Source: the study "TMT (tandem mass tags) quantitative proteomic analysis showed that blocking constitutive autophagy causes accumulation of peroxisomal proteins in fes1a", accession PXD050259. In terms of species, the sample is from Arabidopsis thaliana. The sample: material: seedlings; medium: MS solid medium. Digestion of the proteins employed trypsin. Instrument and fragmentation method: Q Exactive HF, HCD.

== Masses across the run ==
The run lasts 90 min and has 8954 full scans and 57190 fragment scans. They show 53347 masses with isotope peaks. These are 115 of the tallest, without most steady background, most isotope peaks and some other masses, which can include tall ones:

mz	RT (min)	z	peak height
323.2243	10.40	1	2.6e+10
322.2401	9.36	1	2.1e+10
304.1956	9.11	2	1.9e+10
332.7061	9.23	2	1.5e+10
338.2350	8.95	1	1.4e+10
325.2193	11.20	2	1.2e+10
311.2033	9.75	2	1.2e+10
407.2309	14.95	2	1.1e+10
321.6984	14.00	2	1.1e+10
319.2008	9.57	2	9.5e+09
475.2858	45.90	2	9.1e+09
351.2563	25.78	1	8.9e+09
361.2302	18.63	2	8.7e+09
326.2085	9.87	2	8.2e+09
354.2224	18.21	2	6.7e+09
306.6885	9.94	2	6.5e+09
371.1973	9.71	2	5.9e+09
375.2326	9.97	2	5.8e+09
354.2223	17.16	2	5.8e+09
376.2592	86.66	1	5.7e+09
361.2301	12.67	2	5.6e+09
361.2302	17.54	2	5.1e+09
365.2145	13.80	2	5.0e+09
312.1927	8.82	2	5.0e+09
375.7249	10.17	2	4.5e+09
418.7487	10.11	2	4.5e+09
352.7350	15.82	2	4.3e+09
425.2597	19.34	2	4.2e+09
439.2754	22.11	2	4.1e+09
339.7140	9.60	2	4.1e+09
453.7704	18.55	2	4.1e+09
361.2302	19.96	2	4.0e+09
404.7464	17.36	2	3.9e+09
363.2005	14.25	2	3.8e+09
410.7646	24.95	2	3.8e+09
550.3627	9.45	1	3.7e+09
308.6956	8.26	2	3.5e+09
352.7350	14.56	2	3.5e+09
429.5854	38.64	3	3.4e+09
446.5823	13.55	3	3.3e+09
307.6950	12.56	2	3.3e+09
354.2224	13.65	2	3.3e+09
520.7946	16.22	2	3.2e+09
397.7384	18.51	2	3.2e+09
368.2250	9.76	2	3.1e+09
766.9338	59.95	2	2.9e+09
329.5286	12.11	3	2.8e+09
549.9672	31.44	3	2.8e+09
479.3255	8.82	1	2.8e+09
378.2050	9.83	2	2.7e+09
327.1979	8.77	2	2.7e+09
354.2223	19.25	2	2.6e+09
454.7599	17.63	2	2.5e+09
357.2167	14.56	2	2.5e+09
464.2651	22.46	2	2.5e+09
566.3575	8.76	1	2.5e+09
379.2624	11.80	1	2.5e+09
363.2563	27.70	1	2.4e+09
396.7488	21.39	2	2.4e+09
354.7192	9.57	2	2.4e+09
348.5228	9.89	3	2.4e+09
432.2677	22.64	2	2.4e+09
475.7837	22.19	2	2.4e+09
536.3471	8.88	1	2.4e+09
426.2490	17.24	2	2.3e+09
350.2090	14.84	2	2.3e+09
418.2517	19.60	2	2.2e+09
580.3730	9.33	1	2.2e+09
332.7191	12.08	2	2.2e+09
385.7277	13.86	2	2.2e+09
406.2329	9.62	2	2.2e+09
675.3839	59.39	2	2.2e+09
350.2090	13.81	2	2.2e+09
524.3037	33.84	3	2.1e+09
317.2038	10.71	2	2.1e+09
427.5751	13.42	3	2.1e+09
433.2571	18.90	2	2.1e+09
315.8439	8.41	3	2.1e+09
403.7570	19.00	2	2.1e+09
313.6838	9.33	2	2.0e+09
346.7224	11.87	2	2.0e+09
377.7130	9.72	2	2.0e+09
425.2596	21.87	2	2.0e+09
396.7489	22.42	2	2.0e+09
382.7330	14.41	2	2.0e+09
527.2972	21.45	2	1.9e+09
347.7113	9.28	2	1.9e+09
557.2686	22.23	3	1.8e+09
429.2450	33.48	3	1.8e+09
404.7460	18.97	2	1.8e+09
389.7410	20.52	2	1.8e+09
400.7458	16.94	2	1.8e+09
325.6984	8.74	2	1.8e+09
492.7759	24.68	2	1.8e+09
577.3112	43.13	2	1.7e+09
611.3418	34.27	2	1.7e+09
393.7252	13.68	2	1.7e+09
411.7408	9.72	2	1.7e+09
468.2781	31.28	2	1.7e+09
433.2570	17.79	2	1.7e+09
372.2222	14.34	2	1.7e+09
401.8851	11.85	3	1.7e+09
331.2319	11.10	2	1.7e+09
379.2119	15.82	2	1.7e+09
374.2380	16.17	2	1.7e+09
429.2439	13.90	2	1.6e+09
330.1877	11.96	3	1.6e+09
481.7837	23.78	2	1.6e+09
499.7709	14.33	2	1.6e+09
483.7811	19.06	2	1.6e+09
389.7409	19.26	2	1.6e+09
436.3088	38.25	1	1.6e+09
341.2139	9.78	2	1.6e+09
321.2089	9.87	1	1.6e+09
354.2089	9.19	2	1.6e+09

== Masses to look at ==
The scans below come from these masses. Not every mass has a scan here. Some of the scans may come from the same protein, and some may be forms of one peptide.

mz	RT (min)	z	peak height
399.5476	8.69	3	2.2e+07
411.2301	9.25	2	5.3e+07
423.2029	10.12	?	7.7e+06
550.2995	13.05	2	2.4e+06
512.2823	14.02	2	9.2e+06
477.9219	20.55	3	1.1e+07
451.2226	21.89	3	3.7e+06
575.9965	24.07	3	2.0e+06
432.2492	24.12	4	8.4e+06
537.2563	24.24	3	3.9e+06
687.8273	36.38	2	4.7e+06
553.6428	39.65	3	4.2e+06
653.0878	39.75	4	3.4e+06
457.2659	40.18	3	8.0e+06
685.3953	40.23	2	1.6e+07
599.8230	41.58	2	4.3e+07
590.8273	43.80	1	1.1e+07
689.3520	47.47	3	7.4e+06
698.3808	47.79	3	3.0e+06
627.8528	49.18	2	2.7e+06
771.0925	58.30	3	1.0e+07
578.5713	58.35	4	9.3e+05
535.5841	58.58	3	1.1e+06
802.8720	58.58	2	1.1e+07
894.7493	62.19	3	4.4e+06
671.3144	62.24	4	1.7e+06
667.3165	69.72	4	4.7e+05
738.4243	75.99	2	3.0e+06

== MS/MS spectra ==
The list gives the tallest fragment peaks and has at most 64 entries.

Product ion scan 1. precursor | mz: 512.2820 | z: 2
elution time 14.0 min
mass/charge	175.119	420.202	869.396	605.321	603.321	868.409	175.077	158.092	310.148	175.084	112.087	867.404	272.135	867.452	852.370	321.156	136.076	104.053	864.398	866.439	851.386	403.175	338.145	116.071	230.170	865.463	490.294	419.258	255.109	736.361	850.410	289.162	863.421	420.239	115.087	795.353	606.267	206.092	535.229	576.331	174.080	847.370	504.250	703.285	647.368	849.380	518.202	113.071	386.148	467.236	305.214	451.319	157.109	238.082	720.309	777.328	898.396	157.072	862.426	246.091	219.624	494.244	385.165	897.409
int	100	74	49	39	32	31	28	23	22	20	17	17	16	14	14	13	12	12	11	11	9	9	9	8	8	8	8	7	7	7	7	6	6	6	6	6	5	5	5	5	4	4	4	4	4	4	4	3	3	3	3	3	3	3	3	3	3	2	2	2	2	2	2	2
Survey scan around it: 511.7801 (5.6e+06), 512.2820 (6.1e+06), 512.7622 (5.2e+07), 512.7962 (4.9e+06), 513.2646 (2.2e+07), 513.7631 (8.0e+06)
Possible identities: {"[+304.2071]-DVGASNR selected as M+1": "99%"}
Protein: Phenylalanine--tRNA ligase beta subunit, cytoplasmic (At1g72550, Q9SGE9)
Fragment assignments: 112.087 -> R-NH3 immonium | 157.109 -> y1-H2O | 158.092 -> y1-NH3 | 175.119 -> y1 | 272.135 -> y2-NH3 | 289.162 -> y2 | 305.214 -> cleaved tag | 420.239 -> b1 | 504.250 -> y5 | 576.331 -> b3 | 603.321 -> y6 | 647.368 -> b4

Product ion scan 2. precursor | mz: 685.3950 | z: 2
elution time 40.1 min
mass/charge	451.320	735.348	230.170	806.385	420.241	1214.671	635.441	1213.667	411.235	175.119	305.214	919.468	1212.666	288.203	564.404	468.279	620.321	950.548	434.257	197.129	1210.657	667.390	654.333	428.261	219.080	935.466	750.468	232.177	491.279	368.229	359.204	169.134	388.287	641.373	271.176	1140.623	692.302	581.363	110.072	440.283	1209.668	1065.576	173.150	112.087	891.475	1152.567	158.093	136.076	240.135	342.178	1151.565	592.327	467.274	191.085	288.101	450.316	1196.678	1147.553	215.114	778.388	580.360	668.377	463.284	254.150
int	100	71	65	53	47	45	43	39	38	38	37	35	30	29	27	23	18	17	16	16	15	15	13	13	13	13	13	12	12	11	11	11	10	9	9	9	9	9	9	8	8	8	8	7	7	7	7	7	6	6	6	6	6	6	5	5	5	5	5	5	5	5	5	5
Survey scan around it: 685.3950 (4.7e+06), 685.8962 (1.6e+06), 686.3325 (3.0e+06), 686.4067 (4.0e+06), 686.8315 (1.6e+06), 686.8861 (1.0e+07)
Possible identities: {"[+304.2071]-DAEDAIK[+304.2071]": "99%"}
Protein: Serine/arginine-rich splicing factor SR34A (SR34A, A2RVS6)
Fragment assignments: 305.214 -> cleaved tag | 420.241 -> b1 | 451.320 -> y1 | 463.284 -> a2 | 491.279 -> b2 | 564.404 -> y2 | 592.327 -> a3 | 620.321 -> b3 | 635.441 -> y3 | 735.348 -> b4 | 750.468 -> y4 | 778.388 -> a5 | 806.385 -> b5 | 891.475 -> a6 | 919.468 -> b6 | 950.548 -> y6

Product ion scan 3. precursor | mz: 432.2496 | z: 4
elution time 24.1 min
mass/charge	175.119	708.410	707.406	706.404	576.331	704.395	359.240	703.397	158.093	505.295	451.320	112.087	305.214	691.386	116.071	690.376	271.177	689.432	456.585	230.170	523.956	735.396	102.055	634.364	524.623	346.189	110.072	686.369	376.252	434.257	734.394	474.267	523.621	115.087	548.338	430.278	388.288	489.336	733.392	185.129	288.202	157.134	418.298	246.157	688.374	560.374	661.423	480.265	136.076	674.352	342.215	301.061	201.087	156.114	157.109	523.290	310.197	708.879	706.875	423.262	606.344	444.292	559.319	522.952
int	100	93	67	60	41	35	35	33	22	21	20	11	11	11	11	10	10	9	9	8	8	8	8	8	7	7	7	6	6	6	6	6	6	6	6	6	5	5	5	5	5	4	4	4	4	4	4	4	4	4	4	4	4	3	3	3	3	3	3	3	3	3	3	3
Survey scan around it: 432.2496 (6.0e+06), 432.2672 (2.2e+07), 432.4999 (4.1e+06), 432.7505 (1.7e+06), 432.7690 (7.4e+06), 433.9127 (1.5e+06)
Possible identities: {"[+304.2071]-RDDEK[+304.2071]DAIR": "99%"}
Protein: Protein PALE CRESS, chloroplastic (PAC, Q39089)
Fragment assignments: 102.055 -> E immonium | 112.087 -> R-NH3 immonium | 157.109 -> y1-H2O | 158.093 -> y1-NH3 | 175.119 -> y1 | 271.177 -> y2-NH3 | 288.202 -> y2 | 305.214 -> cleaved tag | 342.215 -> y3-NH3 | 346.189 -> b3^2 | 359.240 -> y3 | 456.585 -> b6^3 | 474.267 -> y4 | 480.265 -> b7^3 | 559.319 -> b2-NH3

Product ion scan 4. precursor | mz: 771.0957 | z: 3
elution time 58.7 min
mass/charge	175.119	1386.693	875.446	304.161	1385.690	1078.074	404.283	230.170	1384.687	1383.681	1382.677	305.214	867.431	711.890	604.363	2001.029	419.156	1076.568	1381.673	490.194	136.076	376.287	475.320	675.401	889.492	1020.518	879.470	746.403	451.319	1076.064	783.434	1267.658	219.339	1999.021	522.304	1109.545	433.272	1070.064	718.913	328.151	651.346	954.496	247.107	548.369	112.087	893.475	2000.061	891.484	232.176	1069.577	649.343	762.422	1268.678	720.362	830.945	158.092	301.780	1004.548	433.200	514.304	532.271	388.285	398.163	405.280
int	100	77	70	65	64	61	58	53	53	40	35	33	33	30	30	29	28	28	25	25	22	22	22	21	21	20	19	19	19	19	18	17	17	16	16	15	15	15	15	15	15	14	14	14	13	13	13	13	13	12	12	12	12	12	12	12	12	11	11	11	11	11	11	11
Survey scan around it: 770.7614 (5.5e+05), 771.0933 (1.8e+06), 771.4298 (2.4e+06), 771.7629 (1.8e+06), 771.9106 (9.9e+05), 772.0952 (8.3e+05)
Possible identities: {"[+304.2071]-VAEAVDK[+304.2071]DELTVEER": "99%"}
Protein: 14-3-3-like protein GF14 phi (GRF4, P46077)
Fragment assignments: 112.087 -> R-NH3 immonium | 158.092 -> y1-NH3 | 175.119 -> y1 | 304.161 -> y2 | 305.214 -> cleaved tag | 376.287 -> a1 | 404.283 -> b1 | 433.200 -> y3 | 475.320 -> b2 | 532.271 -> y4 | 604.363 -> b3 | 675.401 -> b4 | 711.890 -> y9^2 | 718.913 -> b8^2 | 746.403 -> y6 | 783.434 -> b9^2 | 875.446 -> y7 | 889.492 -> b6 | 954.496 -> y14^2 | 1004.548 -> b13^2
Probably mixed in: [+304.2071]-QSELEEIYAR (2+), giving 522.304 -> y4 | 649.343 -> b3 | 651.346 -> y5 | 893.475 -> y7 | 1020.518 -> b6 | 1109.545 -> y9

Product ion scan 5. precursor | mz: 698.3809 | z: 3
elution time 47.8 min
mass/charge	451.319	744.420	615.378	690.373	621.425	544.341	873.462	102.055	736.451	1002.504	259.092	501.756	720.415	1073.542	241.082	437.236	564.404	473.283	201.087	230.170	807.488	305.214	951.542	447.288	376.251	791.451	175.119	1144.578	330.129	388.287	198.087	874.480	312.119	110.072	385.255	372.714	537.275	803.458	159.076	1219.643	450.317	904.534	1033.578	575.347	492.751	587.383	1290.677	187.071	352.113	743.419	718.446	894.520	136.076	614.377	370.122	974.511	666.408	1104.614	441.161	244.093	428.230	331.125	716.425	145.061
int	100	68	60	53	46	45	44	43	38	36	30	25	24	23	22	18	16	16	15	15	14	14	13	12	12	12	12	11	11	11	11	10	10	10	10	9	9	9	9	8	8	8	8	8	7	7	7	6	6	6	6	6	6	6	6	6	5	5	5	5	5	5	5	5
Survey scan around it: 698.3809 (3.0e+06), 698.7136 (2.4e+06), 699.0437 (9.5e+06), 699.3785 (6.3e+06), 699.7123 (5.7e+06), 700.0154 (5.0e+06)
Possible identities: {"[+304.2071]-AAQDIAN[+0.9840]AELAPTHPIR": "99%"}
Protein: 14-3-3-like protein GF14 phi (GRF4, P46077)
Fragment assignments: 102.055 -> E immonium | 110.072 -> H immonium | 175.119 -> y1 | 305.214 -> cleaved tag | 376.251 -> b1 | 385.255 -> y3 | 447.288 -> b2 | 575.347 -> b3 | 690.373 -> b4 | 720.415 -> y6 | 791.451 -> y7 | 803.458 -> b5 | 904.534 -> y8 | 1033.578 -> y9 | 1104.614 -> y10 | 1219.643 -> y11 | 1290.677 -> y12

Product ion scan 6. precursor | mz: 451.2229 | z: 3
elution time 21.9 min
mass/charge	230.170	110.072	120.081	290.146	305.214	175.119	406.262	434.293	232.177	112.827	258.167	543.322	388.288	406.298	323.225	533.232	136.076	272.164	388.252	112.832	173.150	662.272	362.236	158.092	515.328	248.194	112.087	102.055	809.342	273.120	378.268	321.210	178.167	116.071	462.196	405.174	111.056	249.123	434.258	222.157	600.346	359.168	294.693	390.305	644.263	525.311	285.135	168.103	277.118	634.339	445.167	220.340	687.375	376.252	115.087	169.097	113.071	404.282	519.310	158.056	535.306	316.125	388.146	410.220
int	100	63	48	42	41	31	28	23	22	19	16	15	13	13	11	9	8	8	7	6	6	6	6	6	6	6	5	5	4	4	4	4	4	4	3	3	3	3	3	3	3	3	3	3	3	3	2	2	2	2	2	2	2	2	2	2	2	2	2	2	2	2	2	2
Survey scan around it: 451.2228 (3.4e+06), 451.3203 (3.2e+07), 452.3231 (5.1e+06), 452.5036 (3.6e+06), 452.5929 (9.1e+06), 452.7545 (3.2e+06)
Possible identities: {"[+304.2071]-THFEAGDDR": "99%"}
Protein: Photosystem I reaction center subunit V, chloroplastic (PSAG, Q9S7N7)
Fragment assignments: 102.055 -> E immonium | 110.072 -> H immonium | 112.087 -> R-NH3 immonium | 120.081 -> F immonium | 158.092 -> y1-NH3 | 175.119 -> y1 | 249.123 -> internal FE-CO | 272.164 -> b2^2 | 273.120 -> y2-NH3 | 277.118 -> internal FE | 285.135 -> internal HF | 290.146 -> y2 | 305.214 -> cleaved tag | 378.268 -> a1 | 388.146 -> y3-NH3 | 405.174 -> y3 | 406.262 -> b1 | 410.220 -> b4^2 | 445.167 -> y4-NH3 | 462.196 -> y4 | 515.328 -> a2 | 525.311 -> b2-H2O | 533.232 -> y5 | 543.322 -> b2 | 644.263 -> y6-H2O | 662.272 -> y6 | 809.342 -> y7

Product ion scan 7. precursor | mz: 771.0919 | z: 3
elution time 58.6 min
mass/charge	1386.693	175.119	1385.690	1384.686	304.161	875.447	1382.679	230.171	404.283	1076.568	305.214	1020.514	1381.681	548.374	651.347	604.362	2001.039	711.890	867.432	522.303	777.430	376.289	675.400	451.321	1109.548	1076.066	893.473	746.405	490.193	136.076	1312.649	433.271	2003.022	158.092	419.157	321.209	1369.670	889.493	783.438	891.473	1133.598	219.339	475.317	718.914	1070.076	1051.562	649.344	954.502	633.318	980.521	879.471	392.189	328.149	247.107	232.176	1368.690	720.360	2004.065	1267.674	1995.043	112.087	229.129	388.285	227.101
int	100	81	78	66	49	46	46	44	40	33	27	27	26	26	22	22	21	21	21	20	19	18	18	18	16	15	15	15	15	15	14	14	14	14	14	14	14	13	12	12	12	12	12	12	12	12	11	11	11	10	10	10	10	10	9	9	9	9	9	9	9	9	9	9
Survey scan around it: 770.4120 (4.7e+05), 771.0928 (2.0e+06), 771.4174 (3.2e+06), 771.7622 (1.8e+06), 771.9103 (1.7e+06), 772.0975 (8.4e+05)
The same precursor as scan 4 and at about the same time. Shared peaks include that scan's b8^2, b9^2, y1, y2, y6, y7, y9^2 and y14^2.
Possible identities: {"[+304.2071]-VAEAVDK[+304.2071]DELTVEER": "99%"}
Protein: 14-3-3-like protein GF14 phi (GRF4, P46077)
Fragment assignments: 112.087 -> R-NH3 immonium | 158.092 -> y1-NH3 | 175.119 -> y1 | 304.161 -> y2 | 305.214 -> cleaved tag | 376.289 -> a1 | 404.283 -> b1 | 475.317 -> b2 | 604.362 -> b3 | 633.318 -> y5 | 675.400 -> b4 | 711.890 -> y9^2 | 718.914 -> b8^2 | 746.405 -> y6 | 783.438 -> b9^2 | 875.447 -> y7 | 889.493 -> b6 | 954.502 -> y14^2
Probably mixed in: [+304.2071]-QSELEEIYAR (2+), giving 522.303 -> y4 | 649.344 -> b3 | 651.347 -> y5 | 891.473 -> b5 | 893.473 -> y7 | 1020.514 -> b6 | 1109.548 -> y9 | 1133.598 -> b7

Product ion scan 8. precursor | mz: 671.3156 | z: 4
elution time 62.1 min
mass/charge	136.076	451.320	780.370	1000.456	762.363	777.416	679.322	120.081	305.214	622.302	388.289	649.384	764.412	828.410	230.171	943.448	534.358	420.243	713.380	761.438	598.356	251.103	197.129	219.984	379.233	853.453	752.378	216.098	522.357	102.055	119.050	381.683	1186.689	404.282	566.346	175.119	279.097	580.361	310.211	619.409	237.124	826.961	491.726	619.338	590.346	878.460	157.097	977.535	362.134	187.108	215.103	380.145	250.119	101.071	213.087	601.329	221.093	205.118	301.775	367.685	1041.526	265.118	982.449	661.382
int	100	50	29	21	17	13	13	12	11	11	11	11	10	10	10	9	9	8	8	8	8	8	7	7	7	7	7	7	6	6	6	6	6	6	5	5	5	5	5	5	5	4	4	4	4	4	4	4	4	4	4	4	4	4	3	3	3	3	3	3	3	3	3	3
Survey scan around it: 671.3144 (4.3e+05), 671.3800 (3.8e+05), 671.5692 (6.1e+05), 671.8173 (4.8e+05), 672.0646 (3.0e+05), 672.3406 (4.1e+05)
Possible identities: {"[+304.2071]-DSDGTYGVVDYTNYDDM[+15.9949]K[+304.2071]": "99%"}
Protein: Serine/arginine-rich splicing factor SR34A (SR34A, A2RVS6)
Fragment assignments: 136.076 -> Y immonium | 157.097 -> internal GV | 187.108 -> internal VD-CO | 215.103 -> internal VD | 216.098 -> internal TN | 221.093 -> internal YG | 237.124 -> internal TY-CO | 251.103 -> internal DY-CO | 265.118 -> internal TY | 279.097 -> internal DY | 305.214 -> cleaved tag | 362.134 -> internal DYT-H2O | 380.145 -> internal DYT | 420.243 -> b1 | 451.320 -> y1 | 534.358 -> y2-CH4SO | 598.356 -> y2 | 622.302 -> b3 | 649.384 -> y3-CH4SO | 679.322 -> b4 | 713.380 -> y3 | 752.378 -> a5 | 762.363 -> b5-H2O | 764.412 -> y4-CH4SO | 780.370 -> b5 | 828.410 -> y4 | 982.449 -> b7-H2O | 1000.456 -> b7

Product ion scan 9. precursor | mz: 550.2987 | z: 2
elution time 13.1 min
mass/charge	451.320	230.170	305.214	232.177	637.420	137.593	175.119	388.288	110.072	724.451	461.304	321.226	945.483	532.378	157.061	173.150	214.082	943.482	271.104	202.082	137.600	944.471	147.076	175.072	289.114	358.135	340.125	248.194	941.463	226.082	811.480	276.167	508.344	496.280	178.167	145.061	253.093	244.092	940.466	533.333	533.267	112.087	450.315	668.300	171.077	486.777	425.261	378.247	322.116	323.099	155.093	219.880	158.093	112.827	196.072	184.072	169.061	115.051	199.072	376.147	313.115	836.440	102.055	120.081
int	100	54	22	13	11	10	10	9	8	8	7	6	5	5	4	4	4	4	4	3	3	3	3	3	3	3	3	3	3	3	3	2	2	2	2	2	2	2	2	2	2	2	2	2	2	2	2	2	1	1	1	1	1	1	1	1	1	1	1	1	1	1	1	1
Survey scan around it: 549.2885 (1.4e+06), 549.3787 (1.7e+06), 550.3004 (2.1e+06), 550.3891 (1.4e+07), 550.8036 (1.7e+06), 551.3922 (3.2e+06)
Possible identities: {"SSGGSSSVK[+304.2071]": "99%"}
Protein: Keratin, type II cytoskeletal 1 (KRT1, P04264, Homo sapiens) (or a close relative), a common contaminant
Fragment assignments: 147.076 -> a2 | 157.061 -> b2-H2O | 175.072 -> b2 | 184.072 -> internal SGG-H2O | 202.082 -> internal SGG | 214.082 -> b3-H2O | 271.104 -> b4-H2O | 289.114 -> b4 | 305.214 -> cleaved tag | 358.135 -> b5-H2O | 376.147 -> b5 | 451.320 -> y1 | 532.378 -> y2-H2O | 637.420 -> y3 | 724.451 -> y4 | 811.480 -> y5

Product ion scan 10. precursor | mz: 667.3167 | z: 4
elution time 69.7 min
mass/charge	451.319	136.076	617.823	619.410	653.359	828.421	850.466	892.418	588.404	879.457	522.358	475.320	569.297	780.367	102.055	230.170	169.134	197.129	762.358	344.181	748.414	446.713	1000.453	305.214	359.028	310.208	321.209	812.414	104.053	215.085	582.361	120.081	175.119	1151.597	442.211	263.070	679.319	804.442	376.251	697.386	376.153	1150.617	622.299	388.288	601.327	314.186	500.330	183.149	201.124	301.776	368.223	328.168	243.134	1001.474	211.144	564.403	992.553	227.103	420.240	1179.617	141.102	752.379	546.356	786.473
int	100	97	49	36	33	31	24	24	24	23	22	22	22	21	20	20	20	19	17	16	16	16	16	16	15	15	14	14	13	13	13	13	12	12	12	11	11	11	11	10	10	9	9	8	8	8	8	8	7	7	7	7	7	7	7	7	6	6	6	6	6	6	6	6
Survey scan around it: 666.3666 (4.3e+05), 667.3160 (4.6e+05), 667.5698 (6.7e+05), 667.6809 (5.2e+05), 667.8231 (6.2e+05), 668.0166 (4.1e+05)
Compared with scan 8, this peptide measures about 16.00 Da lighter. Recurring here: that scan's b1, b3, b4, b5, b7 and y1. Moved by the same mass: scan 8's y2 to 582.361, y3 to 697.386, y4 to 812.414.
Possible identities: {"[+304.2071]-DSDGTYGVVDYTNYDDMK[+304.2071]": "99%"}
Protein: Serine/arginine-rich splicing factor SR34A (SR34A, A2RVS6)
Fragment assignments: 104.053 -> M immonium | 136.076 -> Y immonium | 305.214 -> cleaved tag | 420.240 -> b1 | 451.319 -> y1 | 582.361 -> y2 | 622.299 -> b3 | 679.319 -> b4 | 697.386 -> y3 | 762.358 -> b5-H2O | 780.367 -> b5 | 812.414 -> y4 | 1000.453 -> b7

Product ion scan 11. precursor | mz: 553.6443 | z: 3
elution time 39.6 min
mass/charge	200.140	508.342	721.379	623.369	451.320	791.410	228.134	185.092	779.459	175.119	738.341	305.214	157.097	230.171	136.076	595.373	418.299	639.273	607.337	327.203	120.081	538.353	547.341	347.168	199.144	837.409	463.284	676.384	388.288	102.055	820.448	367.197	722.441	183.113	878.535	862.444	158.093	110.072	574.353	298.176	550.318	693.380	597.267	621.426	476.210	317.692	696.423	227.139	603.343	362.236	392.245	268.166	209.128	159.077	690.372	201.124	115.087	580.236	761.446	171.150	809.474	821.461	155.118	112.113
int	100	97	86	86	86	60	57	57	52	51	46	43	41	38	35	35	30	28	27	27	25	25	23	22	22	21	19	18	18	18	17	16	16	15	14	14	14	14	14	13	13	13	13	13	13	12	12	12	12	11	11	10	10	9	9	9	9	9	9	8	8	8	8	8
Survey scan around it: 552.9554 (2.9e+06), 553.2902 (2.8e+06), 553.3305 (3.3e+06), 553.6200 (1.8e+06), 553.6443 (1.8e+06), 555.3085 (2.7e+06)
Possible identities: {"[+304.2071]-IEEDATTGSK[+304.2071]": "98%"}
Protein: Protein PALE CRESS, chloroplastic (PAC, Q39089)
Fragment assignments: 102.055 -> E immonium | 305.214 -> cleaved tag | 418.299 -> b1 | 451.320 -> y1 | 538.353 -> y2 | 547.341 -> b2 | 595.373 -> y3 | 676.384 -> b3 | 696.423 -> y4 | 779.459 -> y5-H2O | 791.410 -> b4 | 862.444 -> b5
Probably mixed in: [+304.2071]-SASGNVVVYEGDR (3+), giving 175.119 -> y1 | 347.168 -> y3 | 463.284 -> b2 | 476.210 -> y4 | 550.318 -> b3 | 607.337 -> b4 | 639.273 -> y5 | 721.379 -> b5 | 738.341 -> y6 | 820.448 -> b6 | 837.409 -> y7

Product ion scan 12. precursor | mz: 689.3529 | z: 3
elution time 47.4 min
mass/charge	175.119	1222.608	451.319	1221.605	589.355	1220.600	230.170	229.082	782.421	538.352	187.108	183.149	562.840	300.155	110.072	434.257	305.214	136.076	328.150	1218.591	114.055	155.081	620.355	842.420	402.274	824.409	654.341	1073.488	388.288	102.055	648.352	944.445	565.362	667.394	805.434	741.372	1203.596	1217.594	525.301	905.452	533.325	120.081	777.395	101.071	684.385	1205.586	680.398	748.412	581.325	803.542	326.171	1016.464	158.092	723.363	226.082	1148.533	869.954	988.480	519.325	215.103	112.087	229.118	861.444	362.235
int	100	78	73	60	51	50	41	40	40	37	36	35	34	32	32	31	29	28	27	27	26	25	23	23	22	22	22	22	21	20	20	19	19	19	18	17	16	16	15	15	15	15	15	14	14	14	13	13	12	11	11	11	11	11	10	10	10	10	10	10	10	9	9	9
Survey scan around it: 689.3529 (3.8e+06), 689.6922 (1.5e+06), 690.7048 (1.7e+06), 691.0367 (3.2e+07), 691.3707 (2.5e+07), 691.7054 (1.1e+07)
Possible identities: {"[+42.0106]-ADVENQQDSSFPVK[+304.2071]R": "99%"}
Protein: Uncharacterized protein (AXX17_At1g13250, A0A178W1Y4)
Fragment assignments: 101.071 -> Q immonium | 102.055 -> E immonium | 112.087 -> R-NH3 immonium | 114.055 -> b1 | 120.081 -> F immonium | 158.092 -> y1-NH3 | 175.119 -> y1 | 229.082 -> b2 | 300.155 -> a3 | 305.214 -> cleaved tag | 328.150 -> b3 | 402.274 -> y4^2 | 519.325 -> y6^2 | 562.840 -> y7^2 | 620.355 -> y8^2 | 684.385 -> y9^2 | 748.412 -> y10^2 | 803.542 -> y4 | 805.434 -> y11^2 | 861.444 -> y12-NH3^2 | 869.954 -> y12^2

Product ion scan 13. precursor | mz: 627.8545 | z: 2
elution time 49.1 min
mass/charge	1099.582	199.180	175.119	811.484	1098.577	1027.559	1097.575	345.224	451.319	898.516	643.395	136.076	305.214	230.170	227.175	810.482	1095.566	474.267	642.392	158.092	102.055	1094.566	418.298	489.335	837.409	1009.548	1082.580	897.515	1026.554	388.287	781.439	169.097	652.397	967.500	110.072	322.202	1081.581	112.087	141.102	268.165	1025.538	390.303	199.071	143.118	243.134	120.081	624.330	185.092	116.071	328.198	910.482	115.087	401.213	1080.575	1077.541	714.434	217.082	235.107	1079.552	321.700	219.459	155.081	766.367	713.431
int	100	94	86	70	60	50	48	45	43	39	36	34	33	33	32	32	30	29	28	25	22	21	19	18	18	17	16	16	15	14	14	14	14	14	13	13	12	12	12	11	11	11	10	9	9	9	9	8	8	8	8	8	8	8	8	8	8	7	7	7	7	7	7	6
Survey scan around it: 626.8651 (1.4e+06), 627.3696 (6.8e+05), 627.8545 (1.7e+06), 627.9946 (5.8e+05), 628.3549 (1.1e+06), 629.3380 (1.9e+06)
Possible identities: {"[+304.2071]-IAYEEGIR": "99%"}
Protein: Nicotinamide adenine dinucleotide transporter 1, chloroplastic (NDT1, O22261)
Fragment assignments: 102.055 -> E immonium | 112.087 -> R-NH3 immonium | 136.076 -> Y immonium | 158.092 -> y1-NH3 | 175.119 -> y1 | 305.214 -> cleaved tag | 328.198 -> y3-NH3 | 345.224 -> y3 | 390.303 -> a1 | 418.298 -> b1 | 474.267 -> y4 | 489.335 -> b2 | 652.397 -> b3 | 766.367 -> y6 | 781.439 -> b4 | 837.409 -> y7 | 910.482 -> b5 | 967.500 -> b6

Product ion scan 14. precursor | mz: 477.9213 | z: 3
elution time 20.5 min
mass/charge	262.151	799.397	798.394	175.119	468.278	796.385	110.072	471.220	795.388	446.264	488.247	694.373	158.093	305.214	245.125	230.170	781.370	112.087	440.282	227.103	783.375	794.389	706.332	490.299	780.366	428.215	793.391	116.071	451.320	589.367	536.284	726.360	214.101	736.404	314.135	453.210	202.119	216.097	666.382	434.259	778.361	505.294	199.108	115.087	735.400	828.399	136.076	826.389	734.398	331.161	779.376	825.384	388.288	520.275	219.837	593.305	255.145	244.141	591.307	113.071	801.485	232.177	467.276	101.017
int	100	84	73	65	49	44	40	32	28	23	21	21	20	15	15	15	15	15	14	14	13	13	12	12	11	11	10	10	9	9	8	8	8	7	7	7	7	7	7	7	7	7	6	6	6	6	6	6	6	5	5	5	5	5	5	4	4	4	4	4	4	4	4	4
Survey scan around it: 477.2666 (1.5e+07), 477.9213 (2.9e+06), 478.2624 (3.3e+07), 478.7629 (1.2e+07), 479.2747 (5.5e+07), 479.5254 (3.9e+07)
Possible identities: {"[+304.2071]-GNDDHVTTIR": "98%"}
Protein: 14-3-3-like protein GF14 phi (GRF4, P46077)
Fragment assignments: 110.072 -> H immonium | 112.087 -> R-NH3 immonium | 158.093 -> y1-NH3 | 175.119 -> y1 | 305.214 -> cleaved tag | 490.299 -> y4 | 589.367 -> y5 | 591.307 -> b3 | 706.332 -> b4 | 825.384 -> b5-H2O

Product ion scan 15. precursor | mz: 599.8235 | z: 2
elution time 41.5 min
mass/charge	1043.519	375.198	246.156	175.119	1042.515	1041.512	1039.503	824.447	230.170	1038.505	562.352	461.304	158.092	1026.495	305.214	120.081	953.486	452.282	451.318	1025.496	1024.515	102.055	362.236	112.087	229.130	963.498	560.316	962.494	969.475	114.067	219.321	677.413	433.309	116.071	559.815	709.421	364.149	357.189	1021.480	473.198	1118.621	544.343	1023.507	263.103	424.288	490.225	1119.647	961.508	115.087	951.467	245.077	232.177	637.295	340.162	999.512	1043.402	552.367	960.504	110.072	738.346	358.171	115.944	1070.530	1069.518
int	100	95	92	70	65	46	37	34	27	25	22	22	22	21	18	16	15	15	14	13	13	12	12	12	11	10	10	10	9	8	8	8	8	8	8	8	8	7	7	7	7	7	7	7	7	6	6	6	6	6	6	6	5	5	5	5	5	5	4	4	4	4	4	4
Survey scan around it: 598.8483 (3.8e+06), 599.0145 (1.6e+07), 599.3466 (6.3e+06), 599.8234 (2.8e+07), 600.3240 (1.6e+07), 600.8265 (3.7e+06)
Possible identities: {"[+304.2071]-GVTFDEAR": "99%"}
Protein: Phenylalanine--tRNA ligase beta subunit, cytoplasmic (At1g72550, Q9SGE9)
Fragment assignments: 102.055 -> E immonium | 112.087 -> R-NH3 immonium | 120.081 -> F immonium | 158.092 -> y1-NH3 | 175.119 -> y1 | 229.130 -> y2-NH3 | 245.077 -> internal DE | 246.156 -> y2 | 263.103 -> internal FD | 305.214 -> cleaved tag | 357.189 -> y3-H2O | 358.171 -> y3-NH3 | 362.236 -> b1 | 364.149 -> internal TFD | 375.198 -> y3 | 433.309 -> a2 | 461.304 -> b2 | 473.198 -> y4-NH3 | 490.225 -> y4 | 544.343 -> b3-H2O | 562.352 -> b3 | 637.295 -> y5 | 709.421 -> b4 | 738.346 -> y6 | 824.447 -> b5 | 953.486 -> b6

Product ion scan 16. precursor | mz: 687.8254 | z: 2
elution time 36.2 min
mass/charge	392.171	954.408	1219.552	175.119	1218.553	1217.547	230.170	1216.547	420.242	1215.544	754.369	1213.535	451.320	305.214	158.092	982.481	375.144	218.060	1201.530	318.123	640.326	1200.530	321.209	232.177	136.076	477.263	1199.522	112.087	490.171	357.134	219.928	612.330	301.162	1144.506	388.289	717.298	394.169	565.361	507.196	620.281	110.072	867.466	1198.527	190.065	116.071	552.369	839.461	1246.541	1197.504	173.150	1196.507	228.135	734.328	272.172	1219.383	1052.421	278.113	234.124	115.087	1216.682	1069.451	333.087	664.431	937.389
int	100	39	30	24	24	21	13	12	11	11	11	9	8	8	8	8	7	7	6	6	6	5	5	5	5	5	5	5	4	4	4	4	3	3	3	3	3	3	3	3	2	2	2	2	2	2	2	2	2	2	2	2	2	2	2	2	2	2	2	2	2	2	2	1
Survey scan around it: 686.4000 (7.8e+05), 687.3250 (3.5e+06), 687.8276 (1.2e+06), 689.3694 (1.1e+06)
Possible identities: {"[+304.2071]-DGYNLDGC[+57.0215]R selected as M+1": "99%"}
Protein: Serine/arginine-rich splicing factor SR34A (SR34A, A2RVS6)
Fragment assignments: 112.087 -> R-NH3 immonium | 136.076 -> Y immonium | 158.092 -> y1-NH3 | 175.119 -> y1 | 190.065 -> internal GC[+57.0215]-CO | 218.060 -> internal GC[+57.0215] | 228.135 -> internal NL | 278.113 -> internal YN | 305.214 -> cleaved tag | 318.123 -> y2-NH3 | 333.087 -> internal DGC[+57.0215] | 375.144 -> y3-NH3 | 392.171 -> y3 | 420.242 -> b1 | 477.263 -> b2 | 490.171 -> y4-NH3 | 507.196 -> y4 | 612.330 -> a3 | 620.281 -> y5 | 640.326 -> b3 | 717.298 -> y6-NH3 | 734.328 -> y6 | 754.369 -> b4 | 937.389 -> y8-NH3 | 954.408 -> y8 | 982.481 -> b6 | 1199.522 -> b8 | 1200.530 -> b8 13C | 1201.530 -> b8 13C2

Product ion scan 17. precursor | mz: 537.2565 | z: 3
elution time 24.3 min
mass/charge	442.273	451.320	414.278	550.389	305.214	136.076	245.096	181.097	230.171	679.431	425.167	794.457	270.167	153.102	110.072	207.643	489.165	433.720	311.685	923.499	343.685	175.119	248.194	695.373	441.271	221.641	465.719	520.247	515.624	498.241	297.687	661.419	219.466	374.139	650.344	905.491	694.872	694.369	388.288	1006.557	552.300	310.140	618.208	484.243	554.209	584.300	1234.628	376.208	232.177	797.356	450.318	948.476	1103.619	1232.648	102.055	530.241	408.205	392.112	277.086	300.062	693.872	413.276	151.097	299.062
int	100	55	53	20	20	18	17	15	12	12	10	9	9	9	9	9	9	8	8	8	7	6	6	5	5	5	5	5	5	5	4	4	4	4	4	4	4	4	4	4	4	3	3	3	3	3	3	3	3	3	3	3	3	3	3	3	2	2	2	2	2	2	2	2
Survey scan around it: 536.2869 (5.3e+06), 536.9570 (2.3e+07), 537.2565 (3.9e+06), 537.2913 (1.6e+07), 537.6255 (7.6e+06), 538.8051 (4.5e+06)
Possible identities: none found

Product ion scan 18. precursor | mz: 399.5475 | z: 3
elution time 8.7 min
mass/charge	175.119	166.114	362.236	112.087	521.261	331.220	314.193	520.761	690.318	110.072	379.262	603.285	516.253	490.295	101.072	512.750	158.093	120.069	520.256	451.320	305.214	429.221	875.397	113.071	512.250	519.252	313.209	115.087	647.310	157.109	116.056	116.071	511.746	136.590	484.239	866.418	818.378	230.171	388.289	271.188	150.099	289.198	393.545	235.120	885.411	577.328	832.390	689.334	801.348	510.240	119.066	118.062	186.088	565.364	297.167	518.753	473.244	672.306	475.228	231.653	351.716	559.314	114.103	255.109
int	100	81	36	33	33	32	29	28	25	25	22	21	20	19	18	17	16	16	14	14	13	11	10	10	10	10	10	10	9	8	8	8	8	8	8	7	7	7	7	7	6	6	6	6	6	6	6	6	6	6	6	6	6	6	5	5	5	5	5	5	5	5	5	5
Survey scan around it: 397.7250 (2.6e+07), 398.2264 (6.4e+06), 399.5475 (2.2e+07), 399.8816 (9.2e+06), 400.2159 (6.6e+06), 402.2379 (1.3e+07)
Possible identities: {"[+304.2071]-GQSSSDRR": "80%", "something else": "20%"}
Protein: Serine/arginine-rich splicing factor SR34A (SR34A, A2RVS6), if the peptide is right
Fragment assignments: 101.072 -> Q immonium | 112.087 -> R-NH3 immonium | 157.109 -> y1-H2O | 158.093 -> y1-NH3 | 166.114 -> y2^2 | 175.119 -> y1 | 305.214 -> cleaved tag | 313.209 -> y2-H2O | 314.193 -> y2-NH3 | 331.220 -> y2 | 362.236 -> b1 | 393.545 -> precursor-H2O^3 | 429.221 -> y3-NH3 | 490.295 -> b2 | 516.253 -> y4-NH3 | 559.314 -> b3-H2O | 577.328 -> b3 | 603.285 -> y5-NH3 | 689.334 -> y6-H2O | 690.318 -> y6-NH3 | 818.378 -> y7-NH3 | 866.418 -> b6

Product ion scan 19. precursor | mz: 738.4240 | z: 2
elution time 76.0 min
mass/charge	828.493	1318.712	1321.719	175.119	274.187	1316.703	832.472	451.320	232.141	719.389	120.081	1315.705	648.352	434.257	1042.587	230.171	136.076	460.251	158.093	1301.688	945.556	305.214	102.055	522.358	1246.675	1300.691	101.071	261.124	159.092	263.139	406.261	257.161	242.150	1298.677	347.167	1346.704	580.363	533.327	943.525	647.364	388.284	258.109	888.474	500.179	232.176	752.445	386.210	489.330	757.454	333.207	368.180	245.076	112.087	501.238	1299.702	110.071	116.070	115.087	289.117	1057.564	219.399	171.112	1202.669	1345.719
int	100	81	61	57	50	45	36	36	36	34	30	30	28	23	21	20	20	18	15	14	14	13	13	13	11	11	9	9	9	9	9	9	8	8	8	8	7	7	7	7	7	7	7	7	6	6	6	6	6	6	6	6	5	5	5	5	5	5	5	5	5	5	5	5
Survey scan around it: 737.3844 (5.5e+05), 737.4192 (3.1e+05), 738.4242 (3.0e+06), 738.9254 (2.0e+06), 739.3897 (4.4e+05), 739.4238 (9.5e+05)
Possible identities: {"[+304.2071]-EVDALLQEVR": "99%"}
Protein: Protein PALE CRESS, chloroplastic (PAC, Q39089)
Fragment assignments: 101.071 -> Q immonium | 102.055 -> E immonium | 112.087 -> R-NH3 immonium | 158.093 -> y1-NH3 | 175.119 -> y1 | 257.161 -> y2-NH3 | 274.187 -> y2 | 305.214 -> cleaved tag | 406.261 -> a1 | 434.257 -> b1 | 533.327 -> b2 | 648.352 -> b3 | 719.389 -> b4 | 757.454 -> y6 | 828.493 -> y7 | 832.472 -> b5 | 943.525 -> y8 | 945.556 -> b6 | 1042.587 -> y9 | 1202.669 -> b8

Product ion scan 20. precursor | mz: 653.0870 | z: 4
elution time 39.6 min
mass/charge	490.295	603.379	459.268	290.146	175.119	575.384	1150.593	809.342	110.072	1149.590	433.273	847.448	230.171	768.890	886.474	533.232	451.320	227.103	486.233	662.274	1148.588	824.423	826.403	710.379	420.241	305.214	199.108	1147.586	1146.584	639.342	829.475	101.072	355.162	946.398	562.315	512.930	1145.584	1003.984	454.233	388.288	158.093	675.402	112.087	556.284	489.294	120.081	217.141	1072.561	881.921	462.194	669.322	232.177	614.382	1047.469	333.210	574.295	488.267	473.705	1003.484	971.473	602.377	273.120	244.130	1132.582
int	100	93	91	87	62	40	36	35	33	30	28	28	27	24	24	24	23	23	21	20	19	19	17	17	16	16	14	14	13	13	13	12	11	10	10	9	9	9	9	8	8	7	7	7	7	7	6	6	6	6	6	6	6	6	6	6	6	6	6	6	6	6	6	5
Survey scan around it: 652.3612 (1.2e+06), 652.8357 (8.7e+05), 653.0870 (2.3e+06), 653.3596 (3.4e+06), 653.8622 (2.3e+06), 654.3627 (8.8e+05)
Possible identities: {"[+304.2071]-QGLPEQN[+0.9840]GK[+304.2071]THFEAGDDR selected as M+1": "90%"}
Protein: Photosystem I reaction center subunit V, chloroplastic (PSAG, Q9S7N7)
Fragment assignments: 101.072 -> Q immonium | 110.072 -> H immonium | 112.087 -> R-NH3 immonium | 120.081 -> F immonium | 158.093 -> y1-NH3 | 175.119 -> y1 | 199.108 -> internal PE-CO | 227.103 -> internal PE | 273.120 -> y2-NH3 | 290.146 -> y2 | 305.214 -> cleaved tag | 355.162 -> internal PEQ | 433.273 -> b1 | 462.194 -> y4 | 473.705 -> y8^2 | 490.295 -> b2 | 512.930 -> y11^3 | 533.232 -> y5 | 575.384 -> a3 | 603.379 -> b3 | 662.274 -> y6 | 669.322 -> y15^3 | 768.890 -> y11^2 | 809.342 -> y7 | 826.403 -> y12^2 | 829.475 -> b5 | 881.921 -> y13-NH3^2 | 946.398 -> y8 | 1003.484 -> y15^2 | 1003.984 -> y15^2 13C | 1072.561 -> b7

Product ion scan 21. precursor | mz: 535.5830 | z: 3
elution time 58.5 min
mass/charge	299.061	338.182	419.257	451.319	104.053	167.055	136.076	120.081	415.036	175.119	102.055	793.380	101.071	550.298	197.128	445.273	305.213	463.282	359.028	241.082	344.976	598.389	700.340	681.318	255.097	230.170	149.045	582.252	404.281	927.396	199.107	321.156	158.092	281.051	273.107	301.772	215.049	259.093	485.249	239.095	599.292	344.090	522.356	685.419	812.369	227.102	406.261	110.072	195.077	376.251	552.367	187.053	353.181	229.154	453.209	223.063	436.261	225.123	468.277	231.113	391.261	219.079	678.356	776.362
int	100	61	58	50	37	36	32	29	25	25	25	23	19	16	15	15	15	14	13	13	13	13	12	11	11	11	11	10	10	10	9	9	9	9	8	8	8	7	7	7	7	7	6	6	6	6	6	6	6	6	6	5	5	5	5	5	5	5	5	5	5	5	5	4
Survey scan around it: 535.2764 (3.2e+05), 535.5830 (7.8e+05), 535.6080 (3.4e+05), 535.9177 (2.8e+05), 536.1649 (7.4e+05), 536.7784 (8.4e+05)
Possible identities: {"[+304.2071]-NMQDMVEDYR": "99%"}
Protein: Keratin, type II cytoskeletal 1 (KRT1, P04264, Homo sapiens) (or a close relative), a common contaminant
Fragment assignments: 101.071 -> Q immonium | 102.055 -> E immonium | 104.053 -> M immonium | 136.076 -> Y immonium | 158.092 -> y1-NH3 | 175.119 -> y1 | 305.213 -> cleaved tag | 321.156 -> y2-NH3 | 338.182 -> y2 | 391.261 -> a1 | 419.257 -> b1 | 453.209 -> y3 | 550.298 -> b2 | 582.252 -> y4 | 678.356 -> b3 | 681.318 -> y5 | 776.362 -> b4-NH3 | 793.380 -> b4 | 927.396 -> y7

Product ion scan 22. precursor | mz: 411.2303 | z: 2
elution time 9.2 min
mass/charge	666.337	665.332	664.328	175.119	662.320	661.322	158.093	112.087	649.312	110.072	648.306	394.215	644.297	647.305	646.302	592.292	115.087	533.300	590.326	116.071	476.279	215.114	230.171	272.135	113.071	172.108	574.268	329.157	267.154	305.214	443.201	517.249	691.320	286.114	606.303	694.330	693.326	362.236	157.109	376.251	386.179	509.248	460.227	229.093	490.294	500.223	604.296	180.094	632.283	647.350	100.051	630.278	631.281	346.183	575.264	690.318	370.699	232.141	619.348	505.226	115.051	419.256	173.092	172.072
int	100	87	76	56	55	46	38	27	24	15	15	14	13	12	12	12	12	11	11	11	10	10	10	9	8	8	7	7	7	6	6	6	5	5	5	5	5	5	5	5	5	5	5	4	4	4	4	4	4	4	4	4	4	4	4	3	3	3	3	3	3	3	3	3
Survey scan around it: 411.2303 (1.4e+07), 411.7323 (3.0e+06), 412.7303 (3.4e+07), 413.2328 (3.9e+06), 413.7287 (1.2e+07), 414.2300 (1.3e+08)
Possible identities: {"[+304.2071]-GGGGGGR": "99%"}
Protein: Keratin, type II cytoskeletal 1 (KRT1, P04264, Homo sapiens) (or a close relative), a common contaminant
Fragment assignments: 112.087 -> R-NH3 immonium | 157.109 -> y1-H2O | 158.093 -> y1-NH3 | 172.072 -> internal GGG | 175.119 -> y1 | 215.114 -> y2-NH3 | 229.093 -> internal GGGG | 232.141 -> y2 | 272.135 -> y3-NH3 | 305.214 -> cleaved tag | 329.157 -> y4-NH3 | 346.183 -> y4 | 362.236 -> b1 | 386.179 -> y5-NH3 | 419.256 -> b2 | 443.201 -> y6-NH3 | 460.227 -> y6 | 476.279 -> b3 | 533.300 -> b4 | 590.326 -> b5 | 619.348 -> a6 | 647.350 -> b6

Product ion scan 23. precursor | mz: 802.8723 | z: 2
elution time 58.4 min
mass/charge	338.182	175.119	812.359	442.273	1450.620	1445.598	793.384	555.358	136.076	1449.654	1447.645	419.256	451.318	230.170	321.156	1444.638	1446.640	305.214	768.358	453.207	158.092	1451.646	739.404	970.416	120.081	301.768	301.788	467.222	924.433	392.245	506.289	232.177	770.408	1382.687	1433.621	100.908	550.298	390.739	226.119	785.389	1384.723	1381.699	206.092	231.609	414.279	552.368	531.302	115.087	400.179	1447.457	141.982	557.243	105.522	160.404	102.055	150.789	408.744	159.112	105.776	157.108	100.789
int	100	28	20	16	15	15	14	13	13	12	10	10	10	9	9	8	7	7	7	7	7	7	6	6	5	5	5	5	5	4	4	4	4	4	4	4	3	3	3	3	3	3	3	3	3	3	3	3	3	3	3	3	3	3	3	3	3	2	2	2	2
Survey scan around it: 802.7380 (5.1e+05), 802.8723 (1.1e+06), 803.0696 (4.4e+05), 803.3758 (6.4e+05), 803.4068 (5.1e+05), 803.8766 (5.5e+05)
The same neutral mass as scan 21, at another charge and at about the same time. Recurring here: scan 21's b1, b2, b4, y1, y2 and y3.
Possible identities: {"[+304.2071]-NMQDMVEDYR": "99%"}
Protein: Keratin, type II cytoskeletal 1 (KRT1, P04264, Homo sapiens) (or a close relative), a common contaminant
Fragment assignments: 102.055 -> E immonium | 136.076 -> Y immonium | 157.108 -> y1-H2O | 158.092 -> y1-NH3 | 175.119 -> y1 | 305.214 -> cleaved tag | 321.156 -> y2-NH3 | 338.182 -> y2 | 419.256 -> b1 | 453.207 -> y3 | 550.298 -> b2 | 793.384 -> b4 | 812.359 -> y6 | 924.433 -> b5

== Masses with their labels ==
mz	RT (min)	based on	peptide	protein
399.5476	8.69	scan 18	[+304.2071]-GQSSSDRR (uncertain)	SR34A, if the peptide is right
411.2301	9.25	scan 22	[+304.2071]-GGGGGGR	KRT1 of Homo sapiens (or a close relative), a contaminant
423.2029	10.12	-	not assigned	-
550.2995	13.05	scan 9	SSGGSSSVK[+304.2071]	KRT1 of Homo sapiens (or a close relative), a contaminant
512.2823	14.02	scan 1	[+304.2071]-DVGASNR selected as M+1	At1g72550
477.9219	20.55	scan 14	[+304.2071]-GNDDHVTTIR	GRF4
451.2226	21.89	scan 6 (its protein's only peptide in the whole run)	[+304.2071]-THFEAGDDR	PSAG (rests on one peptide)
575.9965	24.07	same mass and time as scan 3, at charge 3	[+304.2071]-RDDEK[+304.2071]DAIR	PAC
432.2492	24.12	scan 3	[+304.2071]-RDDEK[+304.2071]DAIR	PAC
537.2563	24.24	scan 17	not assigned	-
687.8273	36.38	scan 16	[+304.2071]-DGYNLDGC[+57.0215]R selected as M+1	SR34A
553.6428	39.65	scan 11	[+304.2071]-IEEDATTGSK[+304.2071]	PAC
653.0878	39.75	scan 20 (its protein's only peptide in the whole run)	[+304.2071]-QGLPEQN[+0.9840]GK[+304.2071]THFEAGDDR selected as M+1	PSAG (rests on one peptide)
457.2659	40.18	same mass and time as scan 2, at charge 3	[+304.2071]-DAEDAIK[+304.2071]	SR34A
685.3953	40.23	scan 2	[+304.2071]-DAEDAIK[+304.2071]	SR34A
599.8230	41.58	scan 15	[+304.2071]-GVTFDEAR	At1g72550
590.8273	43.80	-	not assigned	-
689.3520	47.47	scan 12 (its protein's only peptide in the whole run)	[+42.0106]-ADVENQQDSSFPVK[+304.2071]R	Uncharacterized protein (A0A178W1Y4) (rests on one peptide)
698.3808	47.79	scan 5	[+304.2071]-AAQDIAN[+0.9840]AELAPTHPIR	GRF4
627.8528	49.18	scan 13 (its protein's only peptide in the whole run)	[+304.2071]-IAYEEGIR	NDT1 (rests on one peptide)
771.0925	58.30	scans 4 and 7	[+304.2071]-VAEAVDK[+304.2071]DELTVEER	GRF4
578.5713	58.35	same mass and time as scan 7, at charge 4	[+304.2071]-VAEAVDK[+304.2071]DELTVEER	GRF4
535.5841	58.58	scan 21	[+304.2071]-NMQDMVEDYR	KRT1 of Homo sapiens (or a close relative), a contaminant
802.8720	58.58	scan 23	[+304.2071]-NMQDMVEDYR	KRT1 of Homo sapiens (or a close relative), a contaminant
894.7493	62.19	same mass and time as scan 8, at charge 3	[+304.2071]-DSDGTYGVVDYTNYDDM[+15.9949]K[+304.2071]	SR34A
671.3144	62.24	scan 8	[+304.2071]-DSDGTYGVVDYTNYDDM[+15.9949]K[+304.2071]	SR34A
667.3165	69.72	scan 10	[+304.2071]-DSDGTYGVVDYTNYDDMK[+304.2071]	SR34A
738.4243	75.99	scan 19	[+304.2071]-EVDALLQEVR	PAC

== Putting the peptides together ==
- Scans 1 and 15: 2 peptides of Phenylalanine--tRNA ligase beta subunit, cytoplasmic (At1g72550, Q9SGE9). These scans cover residues 129-136 and 488-494 of its 598 residues.
- Scans 2, 8, 10 and 16: 3 peptides of Serine/arginine-rich splicing factor SR34A (SR34A, A2RVS6). These scans cover residues 57-63, 66-74 and 156-173 of its 300 residues. Scan 18 may belong here too.
- Scans 3, 11 and 19: 3 peptides of Protein PALE CRESS, chloroplastic (PAC, Q39089). These scans cover residues 154-162 and 257-276 of its 313 residues.
- Scans 4, 5, 7 and 14: 3 peptides of 14-3-3-like protein GF14 phi (GRF4, P46077). These scans cover residues 37-51, 83-92 and 163-179 of its 267 residues.
- Scans 6 and 20: 2 peptides of Photosystem I reaction center subunit V, chloroplastic (PSAG, Q9S7N7). These scans cover residues 94-111 of its 160 residues.
- Scans 9, 21, 22 and 23: 3 peptides of Keratin, type II cytoskeletal 1 (KRT1, P04264, Homo sapiens), a common contaminant. These scans cover residues 258-267, 543-549 and 625-633 of its 644 residues. 1 of the peptides could also come from a close relative.